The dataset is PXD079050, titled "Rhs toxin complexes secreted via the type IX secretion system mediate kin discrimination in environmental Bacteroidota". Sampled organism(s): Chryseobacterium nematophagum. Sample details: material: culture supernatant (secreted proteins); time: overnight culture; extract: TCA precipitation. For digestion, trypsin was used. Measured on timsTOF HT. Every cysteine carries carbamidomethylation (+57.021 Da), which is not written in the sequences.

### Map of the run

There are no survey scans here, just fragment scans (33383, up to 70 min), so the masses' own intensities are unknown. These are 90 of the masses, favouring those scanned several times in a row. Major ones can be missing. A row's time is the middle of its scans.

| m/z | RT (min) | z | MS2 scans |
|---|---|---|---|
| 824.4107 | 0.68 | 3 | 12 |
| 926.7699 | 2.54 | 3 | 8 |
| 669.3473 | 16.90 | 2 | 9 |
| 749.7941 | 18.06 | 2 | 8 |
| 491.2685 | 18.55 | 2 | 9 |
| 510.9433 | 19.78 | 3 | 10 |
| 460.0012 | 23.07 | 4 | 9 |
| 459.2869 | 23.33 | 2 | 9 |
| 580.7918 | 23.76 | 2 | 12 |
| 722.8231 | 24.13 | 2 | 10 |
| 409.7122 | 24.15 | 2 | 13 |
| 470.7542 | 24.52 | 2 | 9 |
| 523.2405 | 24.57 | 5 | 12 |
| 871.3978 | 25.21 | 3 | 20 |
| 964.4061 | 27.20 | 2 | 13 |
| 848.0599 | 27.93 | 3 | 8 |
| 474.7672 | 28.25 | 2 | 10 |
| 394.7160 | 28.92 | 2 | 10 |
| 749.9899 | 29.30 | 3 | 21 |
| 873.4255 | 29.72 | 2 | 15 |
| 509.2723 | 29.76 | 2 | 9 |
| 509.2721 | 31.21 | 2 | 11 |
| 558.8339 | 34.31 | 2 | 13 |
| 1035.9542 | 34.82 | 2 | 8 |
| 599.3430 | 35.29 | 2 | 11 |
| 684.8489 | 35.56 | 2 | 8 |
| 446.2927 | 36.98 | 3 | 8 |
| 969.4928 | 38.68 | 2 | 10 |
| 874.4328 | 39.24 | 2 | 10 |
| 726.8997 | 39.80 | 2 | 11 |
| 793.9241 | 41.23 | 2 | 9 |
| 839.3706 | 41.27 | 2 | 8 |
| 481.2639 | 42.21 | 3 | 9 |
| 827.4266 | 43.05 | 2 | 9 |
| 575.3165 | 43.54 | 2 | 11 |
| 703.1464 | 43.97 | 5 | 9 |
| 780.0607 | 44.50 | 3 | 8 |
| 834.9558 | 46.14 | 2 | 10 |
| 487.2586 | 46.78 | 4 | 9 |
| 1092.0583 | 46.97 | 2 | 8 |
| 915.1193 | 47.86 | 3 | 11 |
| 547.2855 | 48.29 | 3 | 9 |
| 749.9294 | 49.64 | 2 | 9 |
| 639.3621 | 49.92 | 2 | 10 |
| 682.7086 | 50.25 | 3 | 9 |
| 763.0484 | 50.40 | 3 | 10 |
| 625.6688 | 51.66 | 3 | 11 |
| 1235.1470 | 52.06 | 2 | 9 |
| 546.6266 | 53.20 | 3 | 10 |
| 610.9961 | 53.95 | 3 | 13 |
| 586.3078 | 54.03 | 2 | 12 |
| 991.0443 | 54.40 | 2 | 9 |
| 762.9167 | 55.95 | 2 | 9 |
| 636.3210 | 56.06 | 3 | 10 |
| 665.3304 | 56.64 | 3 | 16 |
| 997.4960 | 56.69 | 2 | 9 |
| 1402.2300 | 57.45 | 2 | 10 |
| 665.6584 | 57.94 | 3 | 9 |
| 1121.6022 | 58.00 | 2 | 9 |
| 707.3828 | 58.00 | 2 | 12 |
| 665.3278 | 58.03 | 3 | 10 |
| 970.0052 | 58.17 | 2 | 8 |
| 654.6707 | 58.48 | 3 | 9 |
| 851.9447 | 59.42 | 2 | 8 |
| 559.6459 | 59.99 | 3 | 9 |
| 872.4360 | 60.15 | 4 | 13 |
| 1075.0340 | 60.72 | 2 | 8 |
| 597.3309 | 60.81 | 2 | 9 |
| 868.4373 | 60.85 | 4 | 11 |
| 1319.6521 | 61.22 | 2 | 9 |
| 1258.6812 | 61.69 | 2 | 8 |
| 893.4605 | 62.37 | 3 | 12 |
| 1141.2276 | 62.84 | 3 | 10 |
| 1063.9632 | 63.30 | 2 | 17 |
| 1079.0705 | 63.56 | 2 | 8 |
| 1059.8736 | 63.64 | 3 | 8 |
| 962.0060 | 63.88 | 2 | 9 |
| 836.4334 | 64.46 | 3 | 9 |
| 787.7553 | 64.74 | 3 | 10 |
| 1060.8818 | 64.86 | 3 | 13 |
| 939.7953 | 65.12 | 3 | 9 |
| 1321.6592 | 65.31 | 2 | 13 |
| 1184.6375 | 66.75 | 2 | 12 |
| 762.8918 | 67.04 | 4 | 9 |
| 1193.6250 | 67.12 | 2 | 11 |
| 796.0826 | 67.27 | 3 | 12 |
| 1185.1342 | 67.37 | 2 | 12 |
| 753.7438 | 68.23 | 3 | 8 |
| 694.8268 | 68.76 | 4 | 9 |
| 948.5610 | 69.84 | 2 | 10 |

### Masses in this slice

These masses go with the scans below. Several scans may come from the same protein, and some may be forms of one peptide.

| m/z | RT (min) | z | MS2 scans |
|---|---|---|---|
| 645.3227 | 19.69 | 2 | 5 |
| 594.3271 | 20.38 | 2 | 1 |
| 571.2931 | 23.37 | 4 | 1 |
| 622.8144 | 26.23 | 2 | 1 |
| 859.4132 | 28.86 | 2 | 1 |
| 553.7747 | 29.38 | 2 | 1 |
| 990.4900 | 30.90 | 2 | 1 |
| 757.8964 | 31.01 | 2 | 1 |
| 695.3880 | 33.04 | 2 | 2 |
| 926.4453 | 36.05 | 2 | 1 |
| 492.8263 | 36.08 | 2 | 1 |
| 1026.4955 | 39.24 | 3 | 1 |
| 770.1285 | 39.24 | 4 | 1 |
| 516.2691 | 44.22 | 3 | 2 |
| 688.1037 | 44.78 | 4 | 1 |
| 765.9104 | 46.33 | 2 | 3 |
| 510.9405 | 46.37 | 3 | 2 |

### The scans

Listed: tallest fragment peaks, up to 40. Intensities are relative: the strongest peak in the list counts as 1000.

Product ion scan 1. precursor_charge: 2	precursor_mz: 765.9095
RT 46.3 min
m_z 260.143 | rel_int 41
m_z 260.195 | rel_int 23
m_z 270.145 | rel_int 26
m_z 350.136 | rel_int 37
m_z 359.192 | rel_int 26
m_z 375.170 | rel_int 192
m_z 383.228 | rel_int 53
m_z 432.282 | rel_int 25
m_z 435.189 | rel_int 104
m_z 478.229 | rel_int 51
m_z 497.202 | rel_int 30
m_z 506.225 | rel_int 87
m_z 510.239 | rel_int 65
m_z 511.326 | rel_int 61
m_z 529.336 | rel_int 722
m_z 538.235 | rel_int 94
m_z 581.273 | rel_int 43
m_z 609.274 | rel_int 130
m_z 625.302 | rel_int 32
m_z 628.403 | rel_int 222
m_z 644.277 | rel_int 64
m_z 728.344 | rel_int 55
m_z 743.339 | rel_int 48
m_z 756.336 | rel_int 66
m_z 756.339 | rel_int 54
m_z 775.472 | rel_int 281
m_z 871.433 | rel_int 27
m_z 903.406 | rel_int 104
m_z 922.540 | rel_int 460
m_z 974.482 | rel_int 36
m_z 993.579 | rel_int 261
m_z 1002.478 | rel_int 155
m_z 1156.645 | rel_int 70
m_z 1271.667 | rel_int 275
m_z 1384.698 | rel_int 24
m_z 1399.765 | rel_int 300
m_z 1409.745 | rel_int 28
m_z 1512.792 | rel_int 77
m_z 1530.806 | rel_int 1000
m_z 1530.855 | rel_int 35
Peak labels: 260.14: b(2), 260.20: y(2), 270.15: int PTA, 350.14: int DYA, 375.17: b(3), 383.23: int PTAL, 432.28: y(4), 478.23: int KDYA, 497.20: int DYAF, 510.24: a(4), 511.33: y(5)-18, 529.34: y(5), 538.24: b(4), 581.27: a(5), 609.27: b(5), 628.40: y(6), 728.34: a(6), 756.34: b(6), 775.47: y(7), 903.41: b(7), 922.54: y(8), 974.48: a(8), 993.58: y(9), 1002.48: b(8), 1156.65: y(10), 1271.67: y(11), 1384.70: b(12), 1399.77: y(12), 1530.81: precursor
Ranked matches:
  MKDYAFFVPTALK - secure
Protein: DUF4920 domain-containing protein (D1632_11780, A0A3M7L6D8)

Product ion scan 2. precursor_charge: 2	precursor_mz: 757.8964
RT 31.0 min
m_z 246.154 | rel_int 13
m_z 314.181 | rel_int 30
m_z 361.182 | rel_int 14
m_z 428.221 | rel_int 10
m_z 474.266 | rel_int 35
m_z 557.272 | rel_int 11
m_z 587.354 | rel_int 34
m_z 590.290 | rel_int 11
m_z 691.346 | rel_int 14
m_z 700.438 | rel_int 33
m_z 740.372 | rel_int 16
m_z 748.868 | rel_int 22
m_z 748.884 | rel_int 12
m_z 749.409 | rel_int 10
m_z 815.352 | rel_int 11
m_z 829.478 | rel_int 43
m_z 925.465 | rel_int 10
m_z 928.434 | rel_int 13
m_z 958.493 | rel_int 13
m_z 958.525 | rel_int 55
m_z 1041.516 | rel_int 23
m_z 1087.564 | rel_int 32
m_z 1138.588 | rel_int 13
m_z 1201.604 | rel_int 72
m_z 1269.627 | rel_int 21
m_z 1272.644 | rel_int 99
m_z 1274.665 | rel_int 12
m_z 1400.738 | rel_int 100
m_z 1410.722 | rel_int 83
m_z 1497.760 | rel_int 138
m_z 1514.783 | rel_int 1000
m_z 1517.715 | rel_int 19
Peak labels: 246.15: y(2), 314.18: b(3), 361.18: y(3), 428.22: b(4), 474.27: y(4), 557.27: b(5), 587.35: y(5), 700.44: y(6), 748.88: precursor-18^2, 815.35: b(7), 829.48: y(7), 928.43: b(8), 958.53: y(8), 1041.52: b(9), 1087.56: y(9), 1201.60: y(10), 1269.63: b(11), 1272.64: y(11), 1400.74: y(12), 1514.78: precursor
Ranked matches:
  NKANEEELILDAR - secure
Protein: Bifunctional nuclease family protein (D1631_11595, A0A3M7TG96)

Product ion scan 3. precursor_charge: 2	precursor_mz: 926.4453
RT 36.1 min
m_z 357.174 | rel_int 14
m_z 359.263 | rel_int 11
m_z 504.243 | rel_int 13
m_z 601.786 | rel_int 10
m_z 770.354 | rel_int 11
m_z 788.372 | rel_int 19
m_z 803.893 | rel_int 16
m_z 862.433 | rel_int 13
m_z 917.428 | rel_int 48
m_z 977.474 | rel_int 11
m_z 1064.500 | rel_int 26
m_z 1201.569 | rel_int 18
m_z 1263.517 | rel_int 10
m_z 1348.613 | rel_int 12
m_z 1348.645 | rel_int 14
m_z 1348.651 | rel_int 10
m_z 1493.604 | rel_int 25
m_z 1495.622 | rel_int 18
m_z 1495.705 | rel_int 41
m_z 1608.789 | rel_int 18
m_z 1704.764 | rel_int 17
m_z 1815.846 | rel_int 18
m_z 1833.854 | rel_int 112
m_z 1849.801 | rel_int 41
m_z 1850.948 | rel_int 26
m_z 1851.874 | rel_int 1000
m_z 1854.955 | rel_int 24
Peak labels: 357.17: b(3), 359.26: y(3), 504.24: b(4), 770.35: b(6)-18, 788.37: b(6), 917.43: precursor-18^2, 977.47: y(8), 1064.50: y(9), 1201.57: y(10), 1263.52: b(10), 1348.65: y(11), 1493.60: b(12), 1495.71: y(12), 1608.79: y(13), 1851.87: precursor
Ranked matches:
  ENIFFHSNNCTEIVK - secure
Protein: Cold shock domain-containing protein (D1631_13720, A0A3M7THD4)

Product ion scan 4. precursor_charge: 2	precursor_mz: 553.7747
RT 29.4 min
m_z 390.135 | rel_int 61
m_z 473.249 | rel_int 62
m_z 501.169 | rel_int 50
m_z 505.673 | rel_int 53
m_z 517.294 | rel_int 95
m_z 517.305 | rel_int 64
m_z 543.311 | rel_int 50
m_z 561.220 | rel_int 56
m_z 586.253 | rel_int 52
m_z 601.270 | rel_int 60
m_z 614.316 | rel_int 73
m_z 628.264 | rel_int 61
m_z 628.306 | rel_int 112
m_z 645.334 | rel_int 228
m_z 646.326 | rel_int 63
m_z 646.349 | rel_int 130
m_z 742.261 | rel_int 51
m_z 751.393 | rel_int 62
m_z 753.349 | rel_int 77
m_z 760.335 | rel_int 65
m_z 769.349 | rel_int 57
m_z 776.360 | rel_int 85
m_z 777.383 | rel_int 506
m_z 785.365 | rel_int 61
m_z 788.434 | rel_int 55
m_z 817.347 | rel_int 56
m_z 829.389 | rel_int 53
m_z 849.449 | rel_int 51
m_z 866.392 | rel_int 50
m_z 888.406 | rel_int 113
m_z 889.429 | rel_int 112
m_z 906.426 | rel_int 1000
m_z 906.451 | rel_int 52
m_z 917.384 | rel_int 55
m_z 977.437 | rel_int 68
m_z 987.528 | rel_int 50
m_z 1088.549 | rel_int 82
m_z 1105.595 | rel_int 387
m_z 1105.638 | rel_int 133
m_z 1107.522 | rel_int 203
Peak labels: 390.14: int EME, 517.29: y(4), 646.35: y(5), 777.38: y(6), 888.41: y(7)-18, 906.43: y(7)
Ranked matches:
  SIEMEELQK - secure
Protein: Bifunctional nuclease family protein (D1631_11595, A0A3M7TG96)

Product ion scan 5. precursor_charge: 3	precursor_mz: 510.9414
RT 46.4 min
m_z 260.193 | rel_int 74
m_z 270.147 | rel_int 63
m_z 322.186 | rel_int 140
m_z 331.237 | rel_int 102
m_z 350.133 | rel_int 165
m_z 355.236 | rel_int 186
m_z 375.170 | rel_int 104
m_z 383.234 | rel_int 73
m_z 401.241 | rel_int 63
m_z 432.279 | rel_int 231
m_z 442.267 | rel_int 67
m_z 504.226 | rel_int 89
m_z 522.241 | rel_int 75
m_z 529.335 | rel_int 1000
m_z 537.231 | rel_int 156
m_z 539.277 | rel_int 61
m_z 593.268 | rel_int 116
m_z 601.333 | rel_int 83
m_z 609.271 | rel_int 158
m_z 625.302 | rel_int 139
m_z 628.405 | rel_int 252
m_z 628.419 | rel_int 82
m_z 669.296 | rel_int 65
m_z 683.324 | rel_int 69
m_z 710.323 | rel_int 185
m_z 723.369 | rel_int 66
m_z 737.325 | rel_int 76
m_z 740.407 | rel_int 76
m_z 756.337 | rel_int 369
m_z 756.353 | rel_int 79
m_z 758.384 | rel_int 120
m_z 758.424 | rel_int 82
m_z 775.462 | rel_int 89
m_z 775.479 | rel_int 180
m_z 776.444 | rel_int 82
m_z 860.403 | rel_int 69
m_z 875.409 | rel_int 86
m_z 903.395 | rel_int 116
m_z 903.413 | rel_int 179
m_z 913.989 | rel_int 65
The same neutral mass as scan 1, at another charge and at about the same time. The peaks in common include that scan's b(5), b(6), b(7), y(2), y(4), y(5), y(6) and y(7).
Peak labels: 260.19: y(2), 270.15: int PTA, 331.24: y(3), 350.13: int DYA, 375.17: b(3), 432.28: y(4), 529.34: y(5), 609.27: b(5), 628.41: y(6), 756.34: b(6), 775.48: y(7), 875.41: a(7), 903.41: b(7)
Ranked matches:
  MKDYAFFVPTALK - secure
Protein: DUF4920 domain-containing protein (D1632_11780, A0A3M7L6D8)

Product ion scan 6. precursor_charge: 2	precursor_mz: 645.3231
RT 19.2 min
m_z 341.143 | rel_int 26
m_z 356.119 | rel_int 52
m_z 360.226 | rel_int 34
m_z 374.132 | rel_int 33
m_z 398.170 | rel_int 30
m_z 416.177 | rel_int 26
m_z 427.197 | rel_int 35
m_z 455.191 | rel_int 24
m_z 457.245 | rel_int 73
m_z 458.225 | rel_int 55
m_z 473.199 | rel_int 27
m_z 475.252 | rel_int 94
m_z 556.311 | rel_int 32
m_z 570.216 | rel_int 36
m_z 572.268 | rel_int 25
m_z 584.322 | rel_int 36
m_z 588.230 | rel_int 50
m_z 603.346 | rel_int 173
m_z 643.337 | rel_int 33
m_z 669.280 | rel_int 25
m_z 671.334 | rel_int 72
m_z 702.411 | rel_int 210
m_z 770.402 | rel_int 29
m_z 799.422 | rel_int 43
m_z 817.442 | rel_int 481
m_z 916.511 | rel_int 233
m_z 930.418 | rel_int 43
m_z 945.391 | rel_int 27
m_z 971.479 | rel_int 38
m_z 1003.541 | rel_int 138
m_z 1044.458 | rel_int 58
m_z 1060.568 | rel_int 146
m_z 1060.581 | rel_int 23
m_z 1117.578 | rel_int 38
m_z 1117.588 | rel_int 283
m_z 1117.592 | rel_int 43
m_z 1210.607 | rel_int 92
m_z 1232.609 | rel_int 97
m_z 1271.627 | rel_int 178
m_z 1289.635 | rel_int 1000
Peak labels: -
Ranked matches: unknown
A peptide near this m/z would explain some peaks: GNGGSVDVKDNVK, charge 2, m/z 644.83; its peaks: 360.23: y(3), 475.25: y(4), 603.35: y(5), 702.41: y(6), 817.44: y(7), 916.51: y(8), 1003.54: y(9), 1060.57: y(10), 1117.59: y(11)

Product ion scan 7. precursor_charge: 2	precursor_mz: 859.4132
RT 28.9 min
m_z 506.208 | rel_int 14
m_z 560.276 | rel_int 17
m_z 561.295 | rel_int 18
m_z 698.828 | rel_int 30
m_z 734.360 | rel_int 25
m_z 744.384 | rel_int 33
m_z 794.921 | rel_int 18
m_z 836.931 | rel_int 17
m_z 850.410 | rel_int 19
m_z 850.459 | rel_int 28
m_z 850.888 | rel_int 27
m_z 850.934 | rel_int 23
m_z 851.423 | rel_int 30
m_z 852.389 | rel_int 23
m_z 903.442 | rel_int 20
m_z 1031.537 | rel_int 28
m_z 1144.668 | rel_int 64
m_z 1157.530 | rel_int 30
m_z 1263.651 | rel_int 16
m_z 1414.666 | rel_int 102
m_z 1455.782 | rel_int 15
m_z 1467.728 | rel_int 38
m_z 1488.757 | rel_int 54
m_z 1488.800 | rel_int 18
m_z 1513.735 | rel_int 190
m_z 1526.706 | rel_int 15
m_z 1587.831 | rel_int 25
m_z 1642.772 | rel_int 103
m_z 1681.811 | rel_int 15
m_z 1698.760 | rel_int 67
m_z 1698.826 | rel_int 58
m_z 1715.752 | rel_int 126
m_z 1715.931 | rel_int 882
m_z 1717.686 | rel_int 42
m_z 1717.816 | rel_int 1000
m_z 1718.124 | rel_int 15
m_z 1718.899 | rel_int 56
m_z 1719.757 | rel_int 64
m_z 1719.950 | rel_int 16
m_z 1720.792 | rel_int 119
Peak labels: 506.21: b(4)-18, 561.30: y(5), 698.83: b(11)-18^2, 734.36: y(12)^2, 850.41: precursor-18^2, 850.89: precursor-17^2, 903.44: y(8), 1031.54: y(9), 1157.53: b(9), 1414.67: b(11), 1467.73: y(12), 1513.74: b(12), 1642.77: b(13), 1717.82: precursor
Ranked matches:
  YSSWYKENVKEVEG - secure
Protein: Gamma carbonic anhydrase family protein (D1631_16095, A0A3M7L8T8)

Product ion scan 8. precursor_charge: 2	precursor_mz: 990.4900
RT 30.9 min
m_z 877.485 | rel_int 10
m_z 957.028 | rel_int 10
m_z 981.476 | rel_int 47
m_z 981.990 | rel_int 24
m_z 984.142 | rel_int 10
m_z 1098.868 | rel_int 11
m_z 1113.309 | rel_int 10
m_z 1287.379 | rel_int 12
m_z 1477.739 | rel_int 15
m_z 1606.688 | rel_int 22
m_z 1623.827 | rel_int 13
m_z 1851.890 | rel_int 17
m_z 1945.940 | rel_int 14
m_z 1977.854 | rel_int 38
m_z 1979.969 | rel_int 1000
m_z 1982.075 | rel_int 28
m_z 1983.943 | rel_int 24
Peak labels: 877.49: y(7), 981.48: precursor-18^2, 981.99: precursor-17^2, 1606.69: b(13), 1623.83: y(13), 1979.97: precursor
Ranked matches:
  ENIFFHSNNCTEIVKK - uncertain
Protein: Cold shock domain-containing protein (D1631_13720, A0A3M7THD4), if the peptide is right

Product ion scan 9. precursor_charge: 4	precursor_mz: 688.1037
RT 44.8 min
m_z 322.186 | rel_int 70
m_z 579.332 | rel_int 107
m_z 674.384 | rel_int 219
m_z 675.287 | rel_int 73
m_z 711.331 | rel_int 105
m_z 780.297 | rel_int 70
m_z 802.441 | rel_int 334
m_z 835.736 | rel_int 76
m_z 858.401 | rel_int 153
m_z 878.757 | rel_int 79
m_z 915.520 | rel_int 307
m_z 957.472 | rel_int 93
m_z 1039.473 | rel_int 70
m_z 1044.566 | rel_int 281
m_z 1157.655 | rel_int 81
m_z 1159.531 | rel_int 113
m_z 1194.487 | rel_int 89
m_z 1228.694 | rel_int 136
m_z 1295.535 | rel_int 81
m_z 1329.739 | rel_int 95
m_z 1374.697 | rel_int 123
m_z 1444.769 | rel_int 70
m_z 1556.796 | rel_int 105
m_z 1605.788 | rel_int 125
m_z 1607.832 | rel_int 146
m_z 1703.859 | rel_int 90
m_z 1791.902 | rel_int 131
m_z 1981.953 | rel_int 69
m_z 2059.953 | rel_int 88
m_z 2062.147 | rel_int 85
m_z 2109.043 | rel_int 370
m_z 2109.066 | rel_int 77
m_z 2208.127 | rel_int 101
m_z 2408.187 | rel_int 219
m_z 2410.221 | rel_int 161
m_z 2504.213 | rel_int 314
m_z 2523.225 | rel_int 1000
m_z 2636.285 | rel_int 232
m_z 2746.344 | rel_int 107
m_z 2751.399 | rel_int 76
Peak labels: 579.33: y(9)^2, 674.38: y(5), 802.44: y(6), 915.52: y(7), 1044.57: y(8), 1157.66: y(9), 1228.69: y(10), 1329.74: y(11), 1444.77: y(12), 1607.83: y(13), 2109.04: y(17), 2408.19: y(20), 2523.23: y(21), 2636.29: y(22)
Ranked matches:
  LLDEAVKEEDYDTALEIQEEIKR - secure
Protein: Bifunctional nuclease family protein (D1631_11595, A0A3M7TG96)

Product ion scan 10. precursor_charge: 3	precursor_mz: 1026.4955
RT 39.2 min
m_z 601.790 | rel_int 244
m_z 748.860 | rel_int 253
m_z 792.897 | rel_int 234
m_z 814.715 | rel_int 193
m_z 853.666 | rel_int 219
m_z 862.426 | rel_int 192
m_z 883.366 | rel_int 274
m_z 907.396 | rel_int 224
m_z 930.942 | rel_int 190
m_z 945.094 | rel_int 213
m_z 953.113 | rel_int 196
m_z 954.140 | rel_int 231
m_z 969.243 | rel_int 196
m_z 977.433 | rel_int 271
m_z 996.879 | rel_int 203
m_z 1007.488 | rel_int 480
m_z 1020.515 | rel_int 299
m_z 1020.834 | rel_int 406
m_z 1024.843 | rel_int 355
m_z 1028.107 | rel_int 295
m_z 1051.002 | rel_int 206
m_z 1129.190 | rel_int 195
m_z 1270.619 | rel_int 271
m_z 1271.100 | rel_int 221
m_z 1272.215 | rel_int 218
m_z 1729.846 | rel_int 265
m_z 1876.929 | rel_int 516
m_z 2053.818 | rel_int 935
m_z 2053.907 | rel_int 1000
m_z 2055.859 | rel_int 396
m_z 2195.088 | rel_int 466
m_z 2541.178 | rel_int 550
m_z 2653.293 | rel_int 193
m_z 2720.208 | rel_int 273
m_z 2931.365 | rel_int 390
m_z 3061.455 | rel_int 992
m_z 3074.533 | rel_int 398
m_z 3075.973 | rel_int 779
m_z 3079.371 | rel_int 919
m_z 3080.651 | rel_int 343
Peak labels: 1007.49: b(17)^2, 1051.00: b(18)^2, 1270.62: y(21)^2, 1729.85: b(15), 1876.93: b(16), 2195.09: y(18), 2653.29: y(22), 2931.37: b(25)
Ranked matches:
  GYGFITEDKSKENIFFHSNNCTEIVK - probable
Protein: Cold shock domain-containing protein (D1631_13720, A0A3M7THD4)

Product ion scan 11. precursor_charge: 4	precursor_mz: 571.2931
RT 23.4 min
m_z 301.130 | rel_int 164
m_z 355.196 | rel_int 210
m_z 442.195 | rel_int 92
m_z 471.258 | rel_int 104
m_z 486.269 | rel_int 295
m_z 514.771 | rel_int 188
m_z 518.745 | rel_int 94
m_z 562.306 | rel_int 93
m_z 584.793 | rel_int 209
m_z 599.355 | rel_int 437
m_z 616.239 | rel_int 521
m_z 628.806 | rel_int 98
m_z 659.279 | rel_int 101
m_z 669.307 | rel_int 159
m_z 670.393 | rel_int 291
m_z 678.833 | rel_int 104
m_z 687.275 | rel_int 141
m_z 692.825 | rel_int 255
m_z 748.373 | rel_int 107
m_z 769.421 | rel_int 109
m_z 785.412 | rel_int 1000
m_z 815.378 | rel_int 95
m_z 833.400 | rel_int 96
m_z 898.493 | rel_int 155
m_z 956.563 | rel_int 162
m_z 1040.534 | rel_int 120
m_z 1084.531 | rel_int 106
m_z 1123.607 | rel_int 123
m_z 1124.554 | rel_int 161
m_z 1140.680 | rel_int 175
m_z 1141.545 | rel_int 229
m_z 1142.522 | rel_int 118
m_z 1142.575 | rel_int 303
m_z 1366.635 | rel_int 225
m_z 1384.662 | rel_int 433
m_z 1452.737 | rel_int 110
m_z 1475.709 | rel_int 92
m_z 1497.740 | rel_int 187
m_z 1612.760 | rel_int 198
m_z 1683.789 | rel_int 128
Peak labels: 301.13: b(2), 355.20: y(3)-17, 442.20: int PQSE, 486.27: y(4), 584.79: b(10)^2, 599.36: y(5), 616.24: b(5), 659.28: a(6), 670.39: y(6), 687.28: b(6), 692.83: b(12)^2, 785.41: y(7), 815.38: b(7), 833.40: b(15)-18^2, 898.49: y(8), 1040.53: b(9), 1366.64: b(12)-18, 1384.66: b(12), 1497.74: b(13), 1612.76: b(14), 1683.79: b(15)
Ranked matches:
  HYAEDAKKPQSEIDAINQPK - secure
Protein: DUF4920 domain-containing protein (D1632_11780, A0A3M7L6D8)

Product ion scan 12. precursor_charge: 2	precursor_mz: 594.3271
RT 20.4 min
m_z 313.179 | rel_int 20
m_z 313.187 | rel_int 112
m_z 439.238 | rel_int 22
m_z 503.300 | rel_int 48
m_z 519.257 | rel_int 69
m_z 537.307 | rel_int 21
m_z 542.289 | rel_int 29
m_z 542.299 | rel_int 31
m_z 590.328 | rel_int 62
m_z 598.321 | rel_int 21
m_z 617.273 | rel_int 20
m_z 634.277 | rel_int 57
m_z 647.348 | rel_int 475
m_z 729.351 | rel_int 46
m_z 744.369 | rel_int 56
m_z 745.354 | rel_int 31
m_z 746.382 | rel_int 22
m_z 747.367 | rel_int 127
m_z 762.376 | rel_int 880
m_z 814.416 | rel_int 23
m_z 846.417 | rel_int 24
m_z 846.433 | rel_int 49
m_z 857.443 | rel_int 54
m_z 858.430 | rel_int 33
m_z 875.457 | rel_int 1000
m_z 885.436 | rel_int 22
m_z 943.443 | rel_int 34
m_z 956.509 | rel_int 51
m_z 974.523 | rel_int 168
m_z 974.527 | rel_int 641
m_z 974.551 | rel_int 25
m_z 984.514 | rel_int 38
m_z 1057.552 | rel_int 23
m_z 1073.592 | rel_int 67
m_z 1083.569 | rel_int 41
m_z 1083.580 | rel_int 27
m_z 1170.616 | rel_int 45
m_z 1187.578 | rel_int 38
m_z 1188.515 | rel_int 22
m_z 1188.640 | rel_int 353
Peak labels: 313.19: b(3), 503.30: y(4), 537.31: y(10)^2, 590.33: y(5), 598.32: b(6), 647.35: y(6), 744.37: y(7)-18, 745.35: y(7)-17, 762.38: y(7), 857.44: y(8)-18, 858.43: y(8)-17, 875.46: y(8), 885.44: b(9), 956.51: y(9)-18, 974.53: y(9), 1073.59: y(10)
Ranked matches:
  NVVLDGSAERK - secure
Protein: DUF4920 domain-containing protein (D1632_11780, A0A3M7L6D8)

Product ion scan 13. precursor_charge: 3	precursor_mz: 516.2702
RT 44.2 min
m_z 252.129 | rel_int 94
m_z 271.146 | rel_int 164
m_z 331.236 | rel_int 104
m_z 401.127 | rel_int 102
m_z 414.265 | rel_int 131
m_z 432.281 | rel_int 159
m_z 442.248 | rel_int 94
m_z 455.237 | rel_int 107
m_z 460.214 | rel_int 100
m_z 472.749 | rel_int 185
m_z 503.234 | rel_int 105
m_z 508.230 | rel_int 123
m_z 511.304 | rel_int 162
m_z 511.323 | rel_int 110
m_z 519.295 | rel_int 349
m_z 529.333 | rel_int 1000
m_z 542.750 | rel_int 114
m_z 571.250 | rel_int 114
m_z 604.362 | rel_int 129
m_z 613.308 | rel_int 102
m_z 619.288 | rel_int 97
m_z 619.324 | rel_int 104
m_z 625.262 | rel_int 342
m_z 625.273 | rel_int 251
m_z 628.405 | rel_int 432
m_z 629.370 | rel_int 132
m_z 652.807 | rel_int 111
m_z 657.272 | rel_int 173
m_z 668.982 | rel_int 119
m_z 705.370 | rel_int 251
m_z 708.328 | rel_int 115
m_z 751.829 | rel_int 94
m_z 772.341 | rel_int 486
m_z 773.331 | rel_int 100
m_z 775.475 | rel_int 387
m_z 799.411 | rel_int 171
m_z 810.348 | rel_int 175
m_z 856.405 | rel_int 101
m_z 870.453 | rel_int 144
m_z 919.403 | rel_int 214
Against scan 1, the neutral mass is about 15.98 Da heavier. The peaks in common include that scan's y(4), y(5), y(6) and y(7). Shifted by that mass: scan 1's b(5) to 625.26, b(6) to 772.34, b(7) to 919.40.
Peak labels: 331.24: y(3), 414.27: y(4)-18, 432.28: y(4), 460.21: b(7)^2, 511.32: y(5)-18, 529.33: y(5), 625.26: b(5), 628.41: y(6), 772.34: b(6), 775.48: y(7), 919.40: b(7)
Ranked matches:
  M(+15.99)KDYAFFVPTALK - secure
Protein: DUF4920 domain-containing protein (D1632_11780, A0A3M7L6D8)

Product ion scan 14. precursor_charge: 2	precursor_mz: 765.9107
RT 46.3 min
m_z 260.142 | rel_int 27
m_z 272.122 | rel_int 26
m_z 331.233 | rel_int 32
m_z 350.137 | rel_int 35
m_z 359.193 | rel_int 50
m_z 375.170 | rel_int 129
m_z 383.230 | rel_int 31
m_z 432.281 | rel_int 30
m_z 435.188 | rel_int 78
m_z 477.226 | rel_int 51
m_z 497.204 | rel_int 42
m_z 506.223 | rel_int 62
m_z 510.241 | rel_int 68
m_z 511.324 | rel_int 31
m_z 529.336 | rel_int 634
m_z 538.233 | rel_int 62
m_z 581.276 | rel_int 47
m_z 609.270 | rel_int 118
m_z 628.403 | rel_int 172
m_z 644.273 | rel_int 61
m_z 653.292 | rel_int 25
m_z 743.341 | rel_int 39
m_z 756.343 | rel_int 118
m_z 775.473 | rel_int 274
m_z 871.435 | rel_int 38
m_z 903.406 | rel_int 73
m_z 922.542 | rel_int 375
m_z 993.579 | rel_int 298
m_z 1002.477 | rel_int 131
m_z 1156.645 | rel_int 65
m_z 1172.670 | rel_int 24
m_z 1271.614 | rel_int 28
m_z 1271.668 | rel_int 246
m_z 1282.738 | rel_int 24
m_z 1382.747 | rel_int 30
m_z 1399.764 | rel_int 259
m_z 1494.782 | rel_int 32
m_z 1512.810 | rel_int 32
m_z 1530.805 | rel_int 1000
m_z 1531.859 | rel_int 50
The same precursor as scan 1 and at about the same time. Recurring here: scan 1's y(5), y(6), y(7), y(8), y(9), y(10), y(11) and y(12).
Peak labels: 260.14: b(2), 331.23: y(3), 350.14: int DYA, 375.17: b(3), 383.23: int PTAL, 432.28: y(4), 497.20: int DYAF, 510.24: a(4), 511.32: y(5)-18, 529.34: y(5), 538.23: b(4), 581.28: a(5), 609.27: b(5), 628.40: y(6), 756.34: b(6), 775.47: y(7), 903.41: b(7), 922.54: y(8), 993.58: y(9), 1002.48: b(8), 1156.65: y(10), 1271.61: b(11), 1271.67: y(11), 1382.75: y(12)-17, 1399.76: y(12), 1530.81: precursor
Ranked matches:
  MKDYAFFVPTALK - secure
Protein: DUF4920 domain-containing protein (D1632_11780, A0A3M7L6D8)

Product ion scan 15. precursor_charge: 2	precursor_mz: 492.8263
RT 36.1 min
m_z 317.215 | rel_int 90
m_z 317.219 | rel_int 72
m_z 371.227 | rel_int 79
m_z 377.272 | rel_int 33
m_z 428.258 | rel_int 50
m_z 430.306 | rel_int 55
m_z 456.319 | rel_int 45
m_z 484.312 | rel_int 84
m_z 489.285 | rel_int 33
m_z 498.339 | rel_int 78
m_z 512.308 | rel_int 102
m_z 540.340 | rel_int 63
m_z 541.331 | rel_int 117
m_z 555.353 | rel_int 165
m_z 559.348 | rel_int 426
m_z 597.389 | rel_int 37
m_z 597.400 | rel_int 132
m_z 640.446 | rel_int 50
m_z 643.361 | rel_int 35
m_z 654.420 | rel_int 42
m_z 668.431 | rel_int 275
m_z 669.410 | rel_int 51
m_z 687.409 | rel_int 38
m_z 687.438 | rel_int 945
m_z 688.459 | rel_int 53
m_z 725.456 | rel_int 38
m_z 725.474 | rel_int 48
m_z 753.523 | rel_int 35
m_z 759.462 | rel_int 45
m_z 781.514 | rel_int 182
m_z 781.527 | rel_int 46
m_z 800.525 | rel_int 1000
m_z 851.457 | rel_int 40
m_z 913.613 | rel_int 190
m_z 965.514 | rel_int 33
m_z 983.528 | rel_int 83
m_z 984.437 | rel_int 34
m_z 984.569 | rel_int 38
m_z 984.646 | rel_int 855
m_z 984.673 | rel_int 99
Peak labels: 317.22: y(3), 430.31: y(4), 484.31: precursor-17^2, 541.33: y(5)-18, 555.35: b(5), 559.35: y(5), 640.45: a(6), 668.43: b(6), 687.44: y(6), 753.52: a(7), 781.51: b(7), 800.53: y(7), 913.61: y(8), 984.65: precursor
Ranked matches:
  ALIKELLGK - secure
Protein: Gamma carbonic anhydrase family protein (D1631_16095, A0A3M7L8T8)

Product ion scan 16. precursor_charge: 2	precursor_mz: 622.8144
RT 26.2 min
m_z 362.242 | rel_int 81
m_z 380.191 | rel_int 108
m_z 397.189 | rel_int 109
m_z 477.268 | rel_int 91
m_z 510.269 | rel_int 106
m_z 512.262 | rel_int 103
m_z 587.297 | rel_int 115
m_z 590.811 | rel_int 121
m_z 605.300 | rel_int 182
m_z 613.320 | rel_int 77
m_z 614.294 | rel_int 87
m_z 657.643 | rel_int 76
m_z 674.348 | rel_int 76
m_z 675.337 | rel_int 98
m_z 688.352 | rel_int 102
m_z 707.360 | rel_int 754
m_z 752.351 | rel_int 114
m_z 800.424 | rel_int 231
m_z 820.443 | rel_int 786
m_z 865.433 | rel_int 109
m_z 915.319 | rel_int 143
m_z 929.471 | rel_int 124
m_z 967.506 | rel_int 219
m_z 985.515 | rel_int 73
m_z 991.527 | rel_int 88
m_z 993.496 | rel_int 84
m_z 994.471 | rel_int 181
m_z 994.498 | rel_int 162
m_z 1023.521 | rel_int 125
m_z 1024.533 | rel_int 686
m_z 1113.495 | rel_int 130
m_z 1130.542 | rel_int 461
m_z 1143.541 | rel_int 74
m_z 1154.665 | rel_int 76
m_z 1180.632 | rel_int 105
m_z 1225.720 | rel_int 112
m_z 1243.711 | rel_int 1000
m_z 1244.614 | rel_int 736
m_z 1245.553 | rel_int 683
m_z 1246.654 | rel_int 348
Peak labels: 362.24: y(3), 477.27: y(4), 707.36: y(6), 820.44: y(7), 967.51: y(8), 1024.53: y(9), 1244.61: precursor
Ranked matches:
  GYGFITEDKSK - secure
Protein: Cold shock domain-containing protein (D1631_13720, A0A3M7THD4)

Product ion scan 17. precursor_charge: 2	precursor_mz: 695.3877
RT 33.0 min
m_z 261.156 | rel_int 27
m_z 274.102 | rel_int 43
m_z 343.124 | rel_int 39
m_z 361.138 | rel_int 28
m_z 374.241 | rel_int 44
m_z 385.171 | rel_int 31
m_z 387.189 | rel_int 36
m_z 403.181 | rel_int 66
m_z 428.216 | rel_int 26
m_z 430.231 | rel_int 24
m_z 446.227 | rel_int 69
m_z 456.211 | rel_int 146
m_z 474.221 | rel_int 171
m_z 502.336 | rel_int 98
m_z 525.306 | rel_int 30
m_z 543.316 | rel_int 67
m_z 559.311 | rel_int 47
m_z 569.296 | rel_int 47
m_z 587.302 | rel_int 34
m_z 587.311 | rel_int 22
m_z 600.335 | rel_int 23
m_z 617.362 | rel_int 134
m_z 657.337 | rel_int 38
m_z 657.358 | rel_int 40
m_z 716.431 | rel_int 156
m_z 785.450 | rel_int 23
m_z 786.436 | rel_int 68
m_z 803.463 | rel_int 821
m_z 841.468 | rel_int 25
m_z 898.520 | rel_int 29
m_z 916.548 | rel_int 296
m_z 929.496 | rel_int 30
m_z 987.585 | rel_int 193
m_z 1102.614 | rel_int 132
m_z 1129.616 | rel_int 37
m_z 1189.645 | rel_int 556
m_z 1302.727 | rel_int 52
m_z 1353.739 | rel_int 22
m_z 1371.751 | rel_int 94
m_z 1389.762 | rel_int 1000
Peak labels: 261.16: y(2), 274.10: int SDA, 374.24: y(3), 385.17: b(4)-18, 387.19: int LSDA, 403.18: b(4), 430.23: int SVDK, 446.23: a(5), 456.21: b(5)-18, 474.22: b(5), 502.34: y(4), 559.31: a(6), 569.30: b(6)-18, 587.30: b(6), 600.34: y(5)-17, 617.36: y(5), 716.43: y(6), 785.45: y(7)-18, 786.44: y(7)-17, 803.46: y(7), 916.55: y(8), 987.59: y(9), 1102.61: y(10), 1129.62: b(11), 1189.65: y(11), 1302.73: y(12), 1389.76: precursor
Ranked matches:
  SLSDAISVDKLNK - secure
Protein: DUF4920 domain-containing protein (D1632_11780, A0A3M7L6D8)

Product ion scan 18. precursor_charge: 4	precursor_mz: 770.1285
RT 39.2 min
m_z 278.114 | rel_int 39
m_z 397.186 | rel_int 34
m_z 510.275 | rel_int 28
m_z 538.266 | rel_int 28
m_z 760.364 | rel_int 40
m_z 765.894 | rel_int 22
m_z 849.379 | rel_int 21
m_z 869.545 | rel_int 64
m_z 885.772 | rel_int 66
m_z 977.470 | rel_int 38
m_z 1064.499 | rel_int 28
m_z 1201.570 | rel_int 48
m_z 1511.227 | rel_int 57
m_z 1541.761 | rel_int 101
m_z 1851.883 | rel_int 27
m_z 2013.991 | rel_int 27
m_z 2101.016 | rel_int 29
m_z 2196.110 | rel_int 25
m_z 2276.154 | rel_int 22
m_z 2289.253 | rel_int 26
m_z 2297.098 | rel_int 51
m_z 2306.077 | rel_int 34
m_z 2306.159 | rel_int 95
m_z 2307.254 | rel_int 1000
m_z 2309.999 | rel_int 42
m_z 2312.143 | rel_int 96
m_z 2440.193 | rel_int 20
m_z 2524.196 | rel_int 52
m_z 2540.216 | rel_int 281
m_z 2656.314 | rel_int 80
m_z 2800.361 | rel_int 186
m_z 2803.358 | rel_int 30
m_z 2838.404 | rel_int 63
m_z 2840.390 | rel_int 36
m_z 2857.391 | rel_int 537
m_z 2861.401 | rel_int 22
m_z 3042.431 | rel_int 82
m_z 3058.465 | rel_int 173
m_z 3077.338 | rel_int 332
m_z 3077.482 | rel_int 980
Relative to scan 3, this peptide measures about 1225.61 Da heavier. Recurring here: that scan's y(8), y(9) and y(10). Moved by the same mass: scan 3's b(6) to 2013.99 (b(17) here).
Peak labels: 278.11: b(3), 510.28: a(5), 538.27: b(5), 977.47: y(8), 1064.50: y(9), 1201.57: y(10), 1851.88: y(15), 2013.99: b(17), 2101.02: b(18), 2540.22: y(21), 2800.36: y(23), 2840.39: y(24)-17, 2857.39: y(24), 3077.48: precursor
Ranked matches:
  GYGFITEDKSKENIFFHSNNCTEIVK - probable
Protein: Cold shock domain-containing protein (D1631_13720, A0A3M7THD4)

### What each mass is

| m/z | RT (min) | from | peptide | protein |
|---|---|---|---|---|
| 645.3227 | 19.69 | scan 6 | unlabelled | - |
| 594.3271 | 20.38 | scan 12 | NVVLDGSAERK | DUF4920 domain-containing protein (A0A3M7L6D8) |
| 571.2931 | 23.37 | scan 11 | HYAEDAKKPQSEIDAINQPK | DUF4920 domain-containing protein (A0A3M7L6D8) |
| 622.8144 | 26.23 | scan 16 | GYGFITEDKSK | Cold shock domain-containing protein (A0A3M7THD4) |
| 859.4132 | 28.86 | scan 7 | YSSWYKENVKEVEG | Gamma carbonic anhydrase family protein (A0A3M7L8T8) |
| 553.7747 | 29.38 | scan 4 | SIEMEELQK | Bifunctional nuclease family protein (A0A3M7TG96) |
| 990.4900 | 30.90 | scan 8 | ENIFFHSNNCTEIVKK (uncertain) | Cold shock domain-containing protein (A0A3M7THD4), if the peptide is right |
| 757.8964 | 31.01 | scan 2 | NKANEEELILDAR | Bifunctional nuclease family protein (A0A3M7TG96) |
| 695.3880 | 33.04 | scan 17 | SLSDAISVDKLNK | DUF4920 domain-containing protein (A0A3M7L6D8) |
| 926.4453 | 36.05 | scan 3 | ENIFFHSNNCTEIVK | Cold shock domain-containing protein (A0A3M7THD4) |
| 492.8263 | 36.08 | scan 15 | ALIKELLGK | Gamma carbonic anhydrase family protein (A0A3M7L8T8) |
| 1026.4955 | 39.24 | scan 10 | GYGFITEDKSKENIFFHSNNCTEIVK | Cold shock domain-containing protein (A0A3M7THD4) |
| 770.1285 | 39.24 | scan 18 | GYGFITEDKSKENIFFHSNNCTEIVK | Cold shock domain-containing protein (A0A3M7THD4) |
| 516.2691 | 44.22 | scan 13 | M(+15.99)KDYAFFVPTALK | DUF4920 domain-containing protein (A0A3M7L6D8) |
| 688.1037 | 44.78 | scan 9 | LLDEAVKEEDYDTALEIQEEIKR | Bifunctional nuclease family protein (A0A3M7TG96) |
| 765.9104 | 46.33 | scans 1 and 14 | MKDYAFFVPTALK | DUF4920 domain-containing protein (A0A3M7L6D8) |
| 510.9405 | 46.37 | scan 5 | MKDYAFFVPTALK | DUF4920 domain-containing protein (A0A3M7L6D8) |

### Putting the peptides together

- Scans 1, 5, 11, 12, 13, 14 and 17: 4 peptides of DUF4920 domain-containing protein (D1632_11780, A0A3M7L6D8). These scans cover residues 49-61, 104-116, 119-129 and 138-157 of its 171 residues.
- Scans 2, 4 and 9: 3 peptides of Bifunctional nuclease family protein (D1631_11595, A0A3M7TG96). These scans cover residues 97-109 and 162-193 of its 199 residues.
- Scans 3, 10, 16 and 18: 3 peptides of Cold shock domain-containing protein (D1631_13720, A0A3M7THD4). These scans cover residues 94-119 of its 144 residues. Scan 8 may belong here too.
- Scans 7 and 15: 2 peptides of Gamma carbonic anhydrase family protein (D1631_16095, A0A3M7L8T8). These scans cover residues 2-10 and 165-178 of its 178 residues.